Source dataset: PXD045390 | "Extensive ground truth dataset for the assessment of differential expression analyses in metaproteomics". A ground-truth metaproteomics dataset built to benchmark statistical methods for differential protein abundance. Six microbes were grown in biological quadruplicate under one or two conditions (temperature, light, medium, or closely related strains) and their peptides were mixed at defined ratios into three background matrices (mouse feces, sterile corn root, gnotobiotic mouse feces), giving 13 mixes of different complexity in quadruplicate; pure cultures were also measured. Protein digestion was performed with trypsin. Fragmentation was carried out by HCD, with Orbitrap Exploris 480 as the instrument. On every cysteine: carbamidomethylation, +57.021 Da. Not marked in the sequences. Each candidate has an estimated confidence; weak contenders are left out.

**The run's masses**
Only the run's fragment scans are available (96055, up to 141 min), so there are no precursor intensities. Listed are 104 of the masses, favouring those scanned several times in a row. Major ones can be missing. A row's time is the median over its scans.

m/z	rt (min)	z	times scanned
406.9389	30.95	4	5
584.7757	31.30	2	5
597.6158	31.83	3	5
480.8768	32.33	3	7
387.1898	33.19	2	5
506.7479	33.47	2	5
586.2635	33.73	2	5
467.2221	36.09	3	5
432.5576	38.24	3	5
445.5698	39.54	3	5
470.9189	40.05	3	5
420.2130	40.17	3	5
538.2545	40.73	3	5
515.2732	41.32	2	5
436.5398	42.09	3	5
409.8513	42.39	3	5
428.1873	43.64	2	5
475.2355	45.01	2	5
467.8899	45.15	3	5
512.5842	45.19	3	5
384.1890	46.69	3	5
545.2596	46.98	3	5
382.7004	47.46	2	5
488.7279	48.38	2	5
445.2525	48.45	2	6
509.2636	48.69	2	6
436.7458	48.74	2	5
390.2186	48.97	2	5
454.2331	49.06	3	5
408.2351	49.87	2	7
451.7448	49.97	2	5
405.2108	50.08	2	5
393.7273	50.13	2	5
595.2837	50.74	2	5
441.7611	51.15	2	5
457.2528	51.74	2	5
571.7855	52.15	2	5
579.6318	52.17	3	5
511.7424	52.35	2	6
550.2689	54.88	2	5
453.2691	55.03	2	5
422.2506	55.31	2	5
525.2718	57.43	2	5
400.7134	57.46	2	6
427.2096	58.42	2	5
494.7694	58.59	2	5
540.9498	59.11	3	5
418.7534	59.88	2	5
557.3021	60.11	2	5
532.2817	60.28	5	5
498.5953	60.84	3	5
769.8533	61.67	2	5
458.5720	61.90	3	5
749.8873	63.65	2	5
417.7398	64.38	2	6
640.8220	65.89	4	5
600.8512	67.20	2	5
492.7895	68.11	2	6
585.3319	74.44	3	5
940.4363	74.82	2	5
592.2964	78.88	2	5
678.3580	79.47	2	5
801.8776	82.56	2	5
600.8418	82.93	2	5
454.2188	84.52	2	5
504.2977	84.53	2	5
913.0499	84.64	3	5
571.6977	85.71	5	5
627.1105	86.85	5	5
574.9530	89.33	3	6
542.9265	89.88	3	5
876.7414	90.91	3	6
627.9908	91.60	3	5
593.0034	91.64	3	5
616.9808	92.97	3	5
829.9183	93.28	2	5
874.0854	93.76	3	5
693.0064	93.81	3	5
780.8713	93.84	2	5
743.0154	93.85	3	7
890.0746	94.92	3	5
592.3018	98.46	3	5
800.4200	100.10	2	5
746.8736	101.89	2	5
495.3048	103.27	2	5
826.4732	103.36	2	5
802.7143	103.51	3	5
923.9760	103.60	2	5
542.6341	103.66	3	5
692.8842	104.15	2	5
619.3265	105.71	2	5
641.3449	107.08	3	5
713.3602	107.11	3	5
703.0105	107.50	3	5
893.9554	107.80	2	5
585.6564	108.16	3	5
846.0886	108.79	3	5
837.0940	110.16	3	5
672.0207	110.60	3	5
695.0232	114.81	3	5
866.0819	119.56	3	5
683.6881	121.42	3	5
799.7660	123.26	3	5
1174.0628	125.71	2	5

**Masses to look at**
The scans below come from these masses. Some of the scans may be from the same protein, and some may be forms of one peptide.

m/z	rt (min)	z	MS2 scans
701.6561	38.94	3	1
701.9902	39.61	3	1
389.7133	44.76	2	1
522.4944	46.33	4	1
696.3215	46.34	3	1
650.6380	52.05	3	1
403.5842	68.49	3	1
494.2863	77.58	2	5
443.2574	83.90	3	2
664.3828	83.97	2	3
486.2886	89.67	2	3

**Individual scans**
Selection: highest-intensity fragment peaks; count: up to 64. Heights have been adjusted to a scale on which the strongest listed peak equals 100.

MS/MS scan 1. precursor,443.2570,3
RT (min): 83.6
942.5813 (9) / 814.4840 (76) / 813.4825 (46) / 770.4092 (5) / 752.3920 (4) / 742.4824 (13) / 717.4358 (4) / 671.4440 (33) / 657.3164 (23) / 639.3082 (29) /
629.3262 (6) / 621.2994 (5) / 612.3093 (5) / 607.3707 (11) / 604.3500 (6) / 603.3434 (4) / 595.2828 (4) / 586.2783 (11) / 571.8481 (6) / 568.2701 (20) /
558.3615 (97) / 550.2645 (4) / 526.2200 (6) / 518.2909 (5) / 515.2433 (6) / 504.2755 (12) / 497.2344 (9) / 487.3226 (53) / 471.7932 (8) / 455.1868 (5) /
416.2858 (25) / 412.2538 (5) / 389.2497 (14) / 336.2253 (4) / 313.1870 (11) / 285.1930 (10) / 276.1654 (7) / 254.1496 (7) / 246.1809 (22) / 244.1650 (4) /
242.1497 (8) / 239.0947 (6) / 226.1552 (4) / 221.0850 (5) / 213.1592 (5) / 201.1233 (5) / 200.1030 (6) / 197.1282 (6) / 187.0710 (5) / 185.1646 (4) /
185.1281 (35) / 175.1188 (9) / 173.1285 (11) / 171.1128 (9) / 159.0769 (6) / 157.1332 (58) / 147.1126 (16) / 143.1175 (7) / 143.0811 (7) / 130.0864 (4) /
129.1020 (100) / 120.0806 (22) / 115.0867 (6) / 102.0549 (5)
Ions assigned:
147.1126	y(1)
246.1809	y(2)
416.2858	y(4)
487.3226	y(5)
244.1650	y(5)^2
558.3615	y(6)
671.4440	y(7)
336.2253	y(7)^2
742.4824	y(8)
171.1128	b(2)
515.2433	b(6)
586.2783	b(7)
657.3164	b(8)
770.4092	b(9)
129.1020	y(1)-H2O
130.0864	y(1)-NH3
497.2344	b(6)-H2O
568.2701	b(7)-H2O
639.3082	b(8)-H2O
752.3920	b(9)-H2O
143.1175	a(2)
629.3262	a(8)
115.0867	int AA-CO
143.0811	int AA
159.0769	int GT
185.1646	int IV-CO
187.0710	int GE
200.1030	int GAA
213.1592	int IV
242.1497	int AGI
313.1870	int GAAL
102.0549	imm. E
Putative peptide: LGEGTGAALAAGIVK (confidence 99%)
Protein: Nicotinate-nucleotide--dimethylbenzimidazole phosphoribosyltransferase (cobT, Q1MFK4, Rhizobium johnstonii)
Likely also present: LASIKPLVDLTR (3+), giving y(1) 175.1188, b(2) 185.1281, y(2) 276.1654, y(3) 389.2497, y(4) 504.2755, y(5) 603.3434, y(7) 813.4825

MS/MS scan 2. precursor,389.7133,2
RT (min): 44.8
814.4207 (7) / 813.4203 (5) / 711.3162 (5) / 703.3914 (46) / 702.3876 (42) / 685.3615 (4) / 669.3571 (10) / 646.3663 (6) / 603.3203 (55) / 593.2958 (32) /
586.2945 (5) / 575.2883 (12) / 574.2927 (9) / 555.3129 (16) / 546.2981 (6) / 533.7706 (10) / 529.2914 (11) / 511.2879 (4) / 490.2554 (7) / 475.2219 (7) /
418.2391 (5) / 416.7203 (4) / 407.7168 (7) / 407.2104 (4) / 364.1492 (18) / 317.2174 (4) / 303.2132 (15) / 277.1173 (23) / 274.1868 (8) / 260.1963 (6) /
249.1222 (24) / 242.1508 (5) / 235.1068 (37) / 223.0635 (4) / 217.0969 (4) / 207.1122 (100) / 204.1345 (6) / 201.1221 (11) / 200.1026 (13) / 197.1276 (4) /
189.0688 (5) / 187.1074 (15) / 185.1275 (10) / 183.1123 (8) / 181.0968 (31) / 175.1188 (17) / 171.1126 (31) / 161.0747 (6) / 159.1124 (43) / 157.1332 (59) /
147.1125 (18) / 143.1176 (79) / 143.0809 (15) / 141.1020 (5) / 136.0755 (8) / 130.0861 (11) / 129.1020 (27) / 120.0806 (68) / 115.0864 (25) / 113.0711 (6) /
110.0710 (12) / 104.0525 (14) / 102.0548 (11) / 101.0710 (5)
Ions assigned:
147.1125	y(1)
204.1345	y(2)
317.2174	y(3)
593.2958	y(5)
185.1275	b(2)
574.2927	b(5)
129.1020	y(1)-H2O
130.0861	y(1)-NH3
187.1074	y(2)-NH3
575.2883	y(5)-H2O
157.1332	a(2)
546.2981	a(5)
102.0548	imm. E
104.0525	imm. M
Putative peptide: AIEM(ox)LGK via the M+1 peak (confidence 55%)
Protein: Nicotinate-nucleotide--dimethylbenzimidazole phosphoribosyltransferase (cobT, Q1MFK4, Rhizobium johnstonii), if the peptide is right

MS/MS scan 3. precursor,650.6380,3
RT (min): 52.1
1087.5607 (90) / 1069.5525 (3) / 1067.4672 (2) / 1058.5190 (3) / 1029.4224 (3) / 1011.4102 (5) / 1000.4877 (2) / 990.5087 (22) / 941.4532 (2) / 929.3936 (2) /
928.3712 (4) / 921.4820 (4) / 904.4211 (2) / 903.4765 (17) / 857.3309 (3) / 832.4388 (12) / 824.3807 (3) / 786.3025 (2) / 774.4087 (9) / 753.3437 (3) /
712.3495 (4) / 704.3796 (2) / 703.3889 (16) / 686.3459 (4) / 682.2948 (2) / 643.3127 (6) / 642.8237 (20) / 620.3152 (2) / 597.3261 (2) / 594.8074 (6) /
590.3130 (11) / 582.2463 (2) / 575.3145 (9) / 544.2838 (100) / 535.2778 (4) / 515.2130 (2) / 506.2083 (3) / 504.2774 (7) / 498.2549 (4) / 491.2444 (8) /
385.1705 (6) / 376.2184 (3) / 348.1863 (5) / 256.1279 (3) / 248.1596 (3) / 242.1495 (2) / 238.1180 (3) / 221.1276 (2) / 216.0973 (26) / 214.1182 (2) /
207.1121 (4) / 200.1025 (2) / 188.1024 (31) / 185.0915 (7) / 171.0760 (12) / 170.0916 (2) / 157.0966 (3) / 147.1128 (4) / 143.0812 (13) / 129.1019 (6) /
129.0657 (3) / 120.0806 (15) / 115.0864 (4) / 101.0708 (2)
Ions assigned:
147.1128	y(1)
348.1863	y(3)
504.2774	y(5)
575.3145	y(6)
774.4087	y(8)
921.4820	y(9)
904.4211	y(18)^2
143.0812	b(2)
214.1182	b(3)
582.2463	b(6)
857.3309	b(9)
928.3712	b(10)
1029.4224	b(11)
515.2130	b(11)^2
129.1019	y(1)-H2O
686.3459	y(7)-NH3
903.4765	y(9)-H2O
824.3807	y(16)-H2O^2
1011.4102	b(11)-H2O
506.2083	b(11)-H2O^2
115.0864	a(2)
101.0708	imm. Q
120.0806	imm. F
Putative peptide: AAAACHSGMATFAQAGVSNK (confidence 99%)
Protein: Nicotinate-nucleotide--dimethylbenzimidazole phosphoribosyltransferase (cobT, Q1MFK4, Rhizobium johnstonii)

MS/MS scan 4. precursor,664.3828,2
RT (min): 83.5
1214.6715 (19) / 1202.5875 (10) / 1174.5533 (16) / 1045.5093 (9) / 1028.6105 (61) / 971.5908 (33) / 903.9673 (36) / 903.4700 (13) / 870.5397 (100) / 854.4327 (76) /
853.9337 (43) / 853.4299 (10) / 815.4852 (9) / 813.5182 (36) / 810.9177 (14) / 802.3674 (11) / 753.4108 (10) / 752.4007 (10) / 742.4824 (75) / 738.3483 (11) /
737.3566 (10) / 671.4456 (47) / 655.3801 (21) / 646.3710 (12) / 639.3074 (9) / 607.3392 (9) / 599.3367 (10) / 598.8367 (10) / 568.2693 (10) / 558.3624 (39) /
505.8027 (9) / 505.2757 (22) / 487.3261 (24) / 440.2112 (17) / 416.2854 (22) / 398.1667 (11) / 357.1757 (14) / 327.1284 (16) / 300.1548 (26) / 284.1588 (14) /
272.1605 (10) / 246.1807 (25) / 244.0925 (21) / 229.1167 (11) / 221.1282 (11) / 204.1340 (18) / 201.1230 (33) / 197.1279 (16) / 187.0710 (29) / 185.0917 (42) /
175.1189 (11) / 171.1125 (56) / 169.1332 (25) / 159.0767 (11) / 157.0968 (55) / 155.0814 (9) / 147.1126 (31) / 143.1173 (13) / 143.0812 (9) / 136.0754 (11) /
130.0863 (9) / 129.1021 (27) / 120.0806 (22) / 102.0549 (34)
Same neutral mass as scan 1, in a different charge state and at about the same time. The peaks in common include scan 1's b(2), y(1), y(2), y(4), y(5), y(6), y(7) and y(8).
Ions assigned:
147.1126	y(1)
246.1807	y(2)
416.2854	y(4)
487.3261	y(5)
558.3624	y(6)
671.4456	y(7)
742.4824	y(8)
813.5182	y(9)
870.5397	y(10)
971.5908	y(11)
1028.6105	y(12)
1214.6715	y(14)
171.1125	b(2)
300.1548	b(3)
357.1757	b(4)
129.1021	y(1)-H2O
130.0863	y(1)-NH3
505.8027	y(12)-H2O^2
598.8367	y(14)-H2O^2
440.2112	b(5)-H2O
568.2693	b(7)-H2O
639.3074	b(8)-H2O
752.4007	b(9)-H2O
143.1173	a(2)
272.1605	a(3)
655.3801	precursor-H2O^2
143.0812	int AA
159.0767	int GT
187.0710	int GE
244.0925	int GEG
102.0549	imm. E
599.3367	y(14)-H2O^2 13C
Putative peptide: LGEGTGAALAAGIVK (confidence 99%)
Protein: Nicotinate-nucleotide--dimethylbenzimidazole phosphoribosyltransferase (cobT, Q1MFK4, Rhizobium johnstonii)

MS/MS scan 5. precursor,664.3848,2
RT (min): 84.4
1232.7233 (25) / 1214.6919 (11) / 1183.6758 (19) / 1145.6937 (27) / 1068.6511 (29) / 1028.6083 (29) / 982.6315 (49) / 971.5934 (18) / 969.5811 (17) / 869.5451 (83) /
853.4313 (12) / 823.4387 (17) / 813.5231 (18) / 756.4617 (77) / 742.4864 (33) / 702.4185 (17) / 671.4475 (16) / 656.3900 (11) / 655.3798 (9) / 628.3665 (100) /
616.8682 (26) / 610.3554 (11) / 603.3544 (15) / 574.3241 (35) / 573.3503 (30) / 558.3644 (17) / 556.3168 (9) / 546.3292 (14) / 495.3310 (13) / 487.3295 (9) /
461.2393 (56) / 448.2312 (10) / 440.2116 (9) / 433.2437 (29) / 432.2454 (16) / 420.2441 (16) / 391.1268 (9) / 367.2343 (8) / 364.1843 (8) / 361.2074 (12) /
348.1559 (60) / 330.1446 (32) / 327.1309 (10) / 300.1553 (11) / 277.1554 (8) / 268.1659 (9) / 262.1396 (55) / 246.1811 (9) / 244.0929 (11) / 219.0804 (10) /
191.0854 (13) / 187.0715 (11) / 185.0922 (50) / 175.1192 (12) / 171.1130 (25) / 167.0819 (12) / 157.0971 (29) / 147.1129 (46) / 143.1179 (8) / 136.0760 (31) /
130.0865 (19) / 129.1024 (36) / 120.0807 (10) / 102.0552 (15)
The same precursor as scan 4. Shared peaks include that scan's y(5), y(6), y(7), y(8), y(9), y(11), y(12) and y(14).
Ions assigned:
147.1129	y(1)
246.1811	y(2)
487.3295	y(5)
558.3644	y(6)
671.4475	y(7)
742.4864	y(8)
813.5231	y(9)
971.5934	y(11)
1028.6083	y(12)
1214.6919	y(14)
171.1130	b(2)
300.1553	b(3)
129.1024	y(1)-H2O
130.0865	y(1)-NH3
440.2116	b(5)-H2O
823.4387	b(10)-H2O
143.1179	a(2)
655.3798	precursor-H2O^2
244.0929	int GEG
102.0552	imm. E
Putative peptide: LGEGTGAALAAGIVK (confidence 99%)
Protein: Nicotinate-nucleotide--dimethylbenzimidazole phosphoribosyltransferase (cobT, Q1MFK4, Rhizobium johnstonii)

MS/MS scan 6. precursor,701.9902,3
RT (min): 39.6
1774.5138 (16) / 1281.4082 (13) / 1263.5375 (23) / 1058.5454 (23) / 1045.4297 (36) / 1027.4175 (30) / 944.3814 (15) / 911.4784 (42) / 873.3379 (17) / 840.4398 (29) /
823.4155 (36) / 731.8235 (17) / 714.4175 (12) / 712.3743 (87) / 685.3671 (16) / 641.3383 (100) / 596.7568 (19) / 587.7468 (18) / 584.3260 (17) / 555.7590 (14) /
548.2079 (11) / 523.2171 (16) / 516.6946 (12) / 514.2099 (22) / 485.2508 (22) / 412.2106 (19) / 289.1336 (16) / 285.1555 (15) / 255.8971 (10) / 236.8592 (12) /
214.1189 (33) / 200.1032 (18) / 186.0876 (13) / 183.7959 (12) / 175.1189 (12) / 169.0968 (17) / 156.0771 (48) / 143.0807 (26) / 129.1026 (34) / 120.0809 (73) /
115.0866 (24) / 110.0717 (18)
Ions assigned:
156.0771	y(1)
485.2508	y(4)
584.3260	y(5)
641.3383	y(6)
712.3743	y(7)
840.4398	y(8)
911.4784	y(9)
1058.5454	y(10)
143.0807	b(2)
214.1189	b(3)
285.1555	b(4)
873.3379	b(9)
944.3814	b(10)
1045.4297	b(11)
523.2171	b(11)^2
596.7568	b(12)^2
1263.5375	b(13)
731.8235	b(15)^2
823.4155	y(8)-NH3
412.2106	y(8)-NH3^2
1027.4175	b(11)-H2O
514.2099	b(11)-H2O^2
587.7468	b(12)-H2O^2
115.0866	a(2)
200.1032	int AQ
110.0717	imm. H
120.0809	imm. F
Putative peptide: AAAACHSGM(ox)ATFAQAGVSNKH via the M+1 peak (confidence 99%)
Protein: Nicotinate-nucleotide--dimethylbenzimidazole phosphoribosyltransferase (cobT, Q1MFK4, Rhizobium johnstonii)

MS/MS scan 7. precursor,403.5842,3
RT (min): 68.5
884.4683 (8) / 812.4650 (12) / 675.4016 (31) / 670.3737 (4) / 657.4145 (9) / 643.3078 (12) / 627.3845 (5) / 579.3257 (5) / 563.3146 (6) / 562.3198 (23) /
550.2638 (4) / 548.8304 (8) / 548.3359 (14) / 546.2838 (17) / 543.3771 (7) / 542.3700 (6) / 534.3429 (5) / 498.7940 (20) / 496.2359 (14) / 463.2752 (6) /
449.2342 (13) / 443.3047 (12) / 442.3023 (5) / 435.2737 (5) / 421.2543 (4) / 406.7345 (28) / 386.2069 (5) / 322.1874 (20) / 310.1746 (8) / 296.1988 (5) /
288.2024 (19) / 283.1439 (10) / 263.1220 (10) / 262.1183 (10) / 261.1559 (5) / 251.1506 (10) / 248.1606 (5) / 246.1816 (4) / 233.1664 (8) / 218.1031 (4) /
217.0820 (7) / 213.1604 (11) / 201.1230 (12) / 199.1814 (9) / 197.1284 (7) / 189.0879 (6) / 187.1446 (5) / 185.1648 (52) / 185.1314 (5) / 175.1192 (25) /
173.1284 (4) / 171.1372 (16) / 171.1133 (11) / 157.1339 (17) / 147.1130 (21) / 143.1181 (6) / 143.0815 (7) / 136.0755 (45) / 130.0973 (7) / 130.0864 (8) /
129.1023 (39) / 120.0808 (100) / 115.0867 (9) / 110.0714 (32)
Ions assigned:
147.1130	y(1)
248.1606	y(2)
449.2342	y(4)
562.3198	y(5)
675.4016	y(6)
812.4650	y(7)
406.7345	y(7)^2
463.2752	y(8)^2
498.7940	y(9)^2
548.3359	y(10)^2
213.1604	b(2)
534.3429	b(5)
129.1023	y(1)-H2O
130.0864	y(1)-NH3
185.1648	a(2)
322.1874	int ALH
421.2543	int VALH
435.2737	int ALHL
110.0714	imm. H
Putative peptide: LVALHLISNTK (confidence 99%)
Protein: Conserved hypothetical ATPase (pRL100455, Q1M751, Rhizobium johnstonii)

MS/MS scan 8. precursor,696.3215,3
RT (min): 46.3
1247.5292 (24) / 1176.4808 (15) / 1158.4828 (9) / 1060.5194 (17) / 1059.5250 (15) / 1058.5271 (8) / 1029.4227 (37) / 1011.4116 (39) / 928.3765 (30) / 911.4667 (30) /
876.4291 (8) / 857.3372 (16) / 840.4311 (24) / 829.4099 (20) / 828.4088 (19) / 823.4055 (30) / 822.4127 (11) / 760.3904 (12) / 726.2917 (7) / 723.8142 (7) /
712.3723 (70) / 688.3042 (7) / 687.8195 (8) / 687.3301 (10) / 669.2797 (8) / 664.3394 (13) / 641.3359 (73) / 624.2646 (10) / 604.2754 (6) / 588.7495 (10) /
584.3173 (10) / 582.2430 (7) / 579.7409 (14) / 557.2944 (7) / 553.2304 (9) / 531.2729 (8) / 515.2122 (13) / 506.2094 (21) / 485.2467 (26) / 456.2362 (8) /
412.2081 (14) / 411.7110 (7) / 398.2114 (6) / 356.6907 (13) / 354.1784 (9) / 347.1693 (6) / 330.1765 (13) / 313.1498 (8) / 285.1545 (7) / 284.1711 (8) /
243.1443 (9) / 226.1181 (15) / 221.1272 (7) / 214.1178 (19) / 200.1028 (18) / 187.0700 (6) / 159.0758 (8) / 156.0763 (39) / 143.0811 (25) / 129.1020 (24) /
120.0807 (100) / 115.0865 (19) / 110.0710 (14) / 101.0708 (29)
Relative to scan 3, this peptide measures about 137.05 Da heavier. The peaks in common include that scan's b(2), b(3), b(6), b(9), b(10), b(11) and b(11)^2. Moved by the same mass: scan 3's y(1) to 284.1711 (y(2) here), y(3) to 485.2467 (y(4) here), y(5) to 641.3359 (y(6) here), y(6) to 712.3723 (y(7) here), y(8) to 911.4667 (y(9) here).
Ions assigned:
156.0763	y(1)
284.1711	y(2)
398.2114	y(3)
485.2467	y(4)
584.3173	y(5)
641.3359	y(6)
712.3723	y(7)
356.6907	y(7)^2
840.4311	y(8)
911.4667	y(9)
456.2362	y(9)^2
1058.5271	y(10)
143.0811	b(2)
214.1178	b(3)
285.1545	b(4)
582.2430	b(6)
669.2797	b(7)
726.2917	b(8)
857.3372	b(9)
928.3765	b(10)
1029.4227	b(11)
515.2122	b(11)^2
1176.4808	b(12)
588.7495	b(12)^2
1247.5292	b(13)
624.2646	b(13)^2
688.3042	b(14)^2
723.8142	b(15)^2
822.4127	y(8)-H2O
823.4055	y(8)-NH3
411.7110	y(8)-H2O^2
412.2081	y(8)-NH3^2
1011.4116	b(11)-H2O
506.2094	b(11)-H2O^2
1158.4828	b(12)-H2O
579.7409	b(12)-H2O^2
115.0865	a(2)
200.1028	int AQ
243.1443	int NK
330.1765	int SNK
347.1693	int FAQ
101.0708	imm. Q
110.0710	imm. H
120.0807	imm. F
Putative peptide: AAAACHSGMATFAQAGVSNKH (confidence 99%)
Protein: Nicotinate-nucleotide--dimethylbenzimidazole phosphoribosyltransferase (cobT, Q1MFK4, Rhizobium johnstonii)

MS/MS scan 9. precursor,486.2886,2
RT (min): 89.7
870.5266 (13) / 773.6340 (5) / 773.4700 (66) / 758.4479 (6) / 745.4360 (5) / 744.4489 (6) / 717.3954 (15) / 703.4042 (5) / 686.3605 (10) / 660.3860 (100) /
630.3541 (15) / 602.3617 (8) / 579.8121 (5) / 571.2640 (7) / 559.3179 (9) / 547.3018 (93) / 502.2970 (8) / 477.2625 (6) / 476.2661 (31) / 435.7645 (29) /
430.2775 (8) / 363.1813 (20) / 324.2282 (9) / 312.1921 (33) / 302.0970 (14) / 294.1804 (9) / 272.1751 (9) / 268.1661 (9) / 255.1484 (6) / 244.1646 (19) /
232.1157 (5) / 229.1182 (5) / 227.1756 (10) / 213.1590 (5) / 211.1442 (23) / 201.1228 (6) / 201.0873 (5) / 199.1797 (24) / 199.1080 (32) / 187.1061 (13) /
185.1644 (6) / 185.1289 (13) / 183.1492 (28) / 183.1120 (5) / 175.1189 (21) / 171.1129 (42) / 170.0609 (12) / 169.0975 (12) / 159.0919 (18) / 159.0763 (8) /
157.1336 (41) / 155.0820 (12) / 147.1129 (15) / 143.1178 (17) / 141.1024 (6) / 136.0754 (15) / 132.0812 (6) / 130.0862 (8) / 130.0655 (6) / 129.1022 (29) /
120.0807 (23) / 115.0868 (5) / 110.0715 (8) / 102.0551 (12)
Ions assigned:
175.1189	y(1)
363.1813	y(3)
476.2661	y(4)
547.3018	y(5)
660.3860	y(6)
773.4700	y(7)
870.5266	y(8)
435.7645	y(8)^2
199.1080	b(2)
312.1921	b(3)
294.1804	b(3)-H2O
171.1129	a(2)
157.1336	int LA-CO
183.1492	int PL-CO
185.1289	int LA
199.1797	int LL-CO
211.1442	int PL
227.1756	int LL
324.2282	int PLL
Putative peptide: TPLLALGMR (confidence 99%)
Protein: Nicotinate-nucleotide--dimethylbenzimidazole phosphoribosyltransferase (cobT, Q1MFK4, Rhizobium johnstonii)

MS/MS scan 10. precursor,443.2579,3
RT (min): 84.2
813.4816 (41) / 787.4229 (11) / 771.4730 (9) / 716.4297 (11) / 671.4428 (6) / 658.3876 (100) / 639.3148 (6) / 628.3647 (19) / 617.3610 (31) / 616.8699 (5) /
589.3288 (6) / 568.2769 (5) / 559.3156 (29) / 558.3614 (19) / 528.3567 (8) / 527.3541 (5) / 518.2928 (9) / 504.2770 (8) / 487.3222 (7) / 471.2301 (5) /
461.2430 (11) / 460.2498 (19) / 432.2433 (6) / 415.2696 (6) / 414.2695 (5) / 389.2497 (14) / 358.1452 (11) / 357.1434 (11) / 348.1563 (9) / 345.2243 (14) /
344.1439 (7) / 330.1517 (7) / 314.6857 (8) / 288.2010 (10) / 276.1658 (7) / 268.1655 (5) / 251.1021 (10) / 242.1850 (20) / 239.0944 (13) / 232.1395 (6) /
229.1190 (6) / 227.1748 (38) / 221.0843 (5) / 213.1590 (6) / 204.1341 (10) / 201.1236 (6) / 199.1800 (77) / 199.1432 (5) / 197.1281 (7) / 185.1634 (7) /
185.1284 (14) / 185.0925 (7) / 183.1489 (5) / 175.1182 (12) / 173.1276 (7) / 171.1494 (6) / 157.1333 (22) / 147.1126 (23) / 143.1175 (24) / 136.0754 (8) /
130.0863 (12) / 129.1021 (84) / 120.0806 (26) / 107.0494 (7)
Same neutral mass as scan 4, at another charge. The peaks in common include that scan's y(1), y(5), y(6) and y(7).
Ions assigned:
147.1126	y(1)
487.3222	y(5)
558.3614	y(6)
671.4428	y(7)
129.1021	y(1)-H2O
130.0863	y(1)-NH3
568.2769	b(7)-H2O
639.3148	b(8)-H2O
143.1175	a(2)
Putative peptide: LGEGTGAALAAGIVK (confidence 90%)
Protein: Nicotinate-nucleotide--dimethylbenzimidazole phosphoribosyltransferase (cobT, Q1MFK4, Rhizobium johnstonii)
Likely also present: LASIKPLVDLTR (3+), giving y(1) 175.1182, b(2) 185.1284, y(2) 276.1658, y(3) 389.2497, y(4) 504.2770, y(6) 716.4297, y(7) 813.4816

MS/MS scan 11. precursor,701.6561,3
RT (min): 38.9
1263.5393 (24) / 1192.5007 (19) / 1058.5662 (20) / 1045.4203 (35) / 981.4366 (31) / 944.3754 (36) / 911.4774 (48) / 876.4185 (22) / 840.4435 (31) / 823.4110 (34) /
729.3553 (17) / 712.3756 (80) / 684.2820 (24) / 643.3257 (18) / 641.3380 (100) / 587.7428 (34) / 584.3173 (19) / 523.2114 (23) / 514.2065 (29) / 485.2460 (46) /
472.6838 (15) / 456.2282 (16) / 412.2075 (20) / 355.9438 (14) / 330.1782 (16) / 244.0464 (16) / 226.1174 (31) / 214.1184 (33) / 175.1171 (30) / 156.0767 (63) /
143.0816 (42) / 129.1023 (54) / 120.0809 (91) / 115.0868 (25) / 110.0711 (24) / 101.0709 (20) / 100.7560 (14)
Compared with scan 8, the neutral mass is about 16.00 Da heavier. The peaks in common include scan 8's b(3), y(1), y(4), y(5), y(6), y(7), y(8) and y(9). Moved by the same mass, divided by the ion's charge: that scan's b(10) to 944.3754, b(11) to 1045.4203, b(11)^2 to 523.2114, b(12) to 1192.5007, b(13) to 1263.5393.
Ions assigned:
156.0767	y(1)
485.2460	y(4)
584.3173	y(5)
641.3380	y(6)
712.3756	y(7)
840.4435	y(8)
911.4774	y(9)
143.0816	b(2)
214.1184	b(3)
944.3754	b(10)
472.6838	b(10)^2
1045.4203	b(11)
523.2114	b(11)^2
1192.5007	b(12)
1263.5393	b(13)
823.4110	y(8)-NH3
412.2075	y(8)-NH3^2
514.2065	b(11)-H2O^2
587.7428	b(12)-H2O^2
115.0868	a(2)
330.1782	int SNK
101.0709	imm. Q
110.0711	imm. H
120.0809	imm. F
Putative peptide: AAAACHSGM(ox)ATFAQAGVSNKH (confidence 99%)
Protein: Nicotinate-nucleotide--dimethylbenzimidazole phosphoribosyltransferase (cobT, Q1MFK4, Rhizobium johnstonii)

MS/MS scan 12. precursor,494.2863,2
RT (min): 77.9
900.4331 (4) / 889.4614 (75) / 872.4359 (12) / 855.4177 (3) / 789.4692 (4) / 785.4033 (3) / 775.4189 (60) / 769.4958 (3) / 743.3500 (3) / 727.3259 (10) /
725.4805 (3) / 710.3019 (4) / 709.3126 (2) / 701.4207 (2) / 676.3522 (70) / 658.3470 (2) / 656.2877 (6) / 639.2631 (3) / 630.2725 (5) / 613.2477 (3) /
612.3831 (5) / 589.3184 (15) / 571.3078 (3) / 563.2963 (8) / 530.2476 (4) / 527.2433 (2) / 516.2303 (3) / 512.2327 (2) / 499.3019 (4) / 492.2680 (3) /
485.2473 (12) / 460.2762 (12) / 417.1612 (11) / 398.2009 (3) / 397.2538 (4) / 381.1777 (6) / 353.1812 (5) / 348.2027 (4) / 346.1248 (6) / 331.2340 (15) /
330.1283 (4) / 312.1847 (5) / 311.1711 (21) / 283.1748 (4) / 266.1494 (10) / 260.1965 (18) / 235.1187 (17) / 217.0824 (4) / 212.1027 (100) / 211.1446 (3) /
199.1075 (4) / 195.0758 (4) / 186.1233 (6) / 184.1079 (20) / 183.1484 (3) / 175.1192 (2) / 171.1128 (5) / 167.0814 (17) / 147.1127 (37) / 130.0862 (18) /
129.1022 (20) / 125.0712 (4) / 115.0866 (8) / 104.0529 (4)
Ions assigned:
147.1127	y(1)
260.1965	y(2)
331.2340	y(3)
460.2762	y(4)
589.3184	y(5)
129.1022	y(1)-H2O
130.0862	y(1)-NH3
571.3078	y(5)-H2O
Putative peptide: LARGEEALK via the M+1 peak (confidence 85%)

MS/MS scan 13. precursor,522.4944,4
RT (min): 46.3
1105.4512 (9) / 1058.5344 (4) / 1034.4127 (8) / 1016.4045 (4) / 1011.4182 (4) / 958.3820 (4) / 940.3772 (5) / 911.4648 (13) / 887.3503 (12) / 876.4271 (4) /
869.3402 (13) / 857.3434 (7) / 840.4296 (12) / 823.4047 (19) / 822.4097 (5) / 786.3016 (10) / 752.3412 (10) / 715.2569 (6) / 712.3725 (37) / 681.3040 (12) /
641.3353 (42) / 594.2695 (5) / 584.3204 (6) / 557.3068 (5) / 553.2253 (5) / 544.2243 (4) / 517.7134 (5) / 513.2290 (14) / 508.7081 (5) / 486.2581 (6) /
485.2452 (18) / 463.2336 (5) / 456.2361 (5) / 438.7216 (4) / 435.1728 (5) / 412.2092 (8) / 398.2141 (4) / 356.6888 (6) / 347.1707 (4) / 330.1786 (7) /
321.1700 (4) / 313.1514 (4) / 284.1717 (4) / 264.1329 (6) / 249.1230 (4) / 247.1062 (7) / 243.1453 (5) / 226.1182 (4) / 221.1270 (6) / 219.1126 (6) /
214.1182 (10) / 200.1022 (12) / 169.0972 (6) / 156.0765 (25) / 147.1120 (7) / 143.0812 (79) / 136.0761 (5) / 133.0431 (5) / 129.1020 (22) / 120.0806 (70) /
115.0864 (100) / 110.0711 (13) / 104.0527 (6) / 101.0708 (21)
Same neutral mass as scan 8, in a different charge state and at about the same time. Shared peaks include that scan's y(4), y(6), y(7), y(7)^2, y(8), y(9), y(9)^2 and y(10).
Ions assigned:
156.0765	y(1)
284.1717	y(2)
398.2141	y(3)
485.2452	y(4)
641.3353	y(6)
321.1700	y(6)^2
712.3725	y(7)
356.6888	y(7)^2
840.4296	y(8)
911.4648	y(9)
456.2361	y(9)^2
1058.5344	y(10)
143.0812	b(2)
214.1182	b(3)
857.3434	b(9)
823.4047	y(8)-NH3
412.2092	y(8)-NH3^2
1011.4182	b(11)-H2O
115.0864	a(2)
200.1022	int AQ
219.1126	int FA
221.1270	int TF-CO
243.1453	int NK
249.1230	int TF
330.1786	int SNK
347.1707	int FAQ
101.0708	imm. Q
104.0527	imm. M
110.0711	imm. H
120.0806	imm. F
133.0431	imm. C(cam)
Putative peptide: AAAACHSGMATFAQAGVSNKH (confidence 99%)
Protein: Nicotinate-nucleotide--dimethylbenzimidazole phosphoribosyltransferase (cobT, Q1MFK4, Rhizobium johnstonii)

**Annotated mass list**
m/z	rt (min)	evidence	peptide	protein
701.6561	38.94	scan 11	AAAACHSGM(ox)ATFAQAGVSNKH	cobT
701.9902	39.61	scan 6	AAAACHSGM(ox)ATFAQAGVSNKH via the M+1 peak	cobT
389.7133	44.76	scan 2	AIEM(ox)LGK via the M+1 peak (uncertain)	cobT, if the peptide is right
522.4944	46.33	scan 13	AAAACHSGMATFAQAGVSNKH	cobT
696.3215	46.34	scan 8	AAAACHSGMATFAQAGVSNKH	cobT
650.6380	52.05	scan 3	AAAACHSGMATFAQAGVSNK	cobT
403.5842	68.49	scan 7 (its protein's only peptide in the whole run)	LVALHLISNTK	Conserved hypothetical ATPase (Q1M751) (rests on one peptide)
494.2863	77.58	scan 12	LARGEEALK via the M+1 peak	-
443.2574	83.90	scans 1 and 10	LGEGTGAALAAGIVK	cobT
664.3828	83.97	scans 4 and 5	LGEGTGAALAAGIVK	cobT
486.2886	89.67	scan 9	TPLLALGMR	cobT

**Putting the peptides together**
- Scans 1, 3, 4, 5, 6, 8, 9, 10, 11 and 13: 4 peptides of Nicotinate-nucleotide--dimethylbenzimidazole phosphoribosyltransferase (cobT, Q1MFK4, Rhizobium johnstonii). These scans cover residues 294-338 of its 338 residues. Scan 2 may belong here too.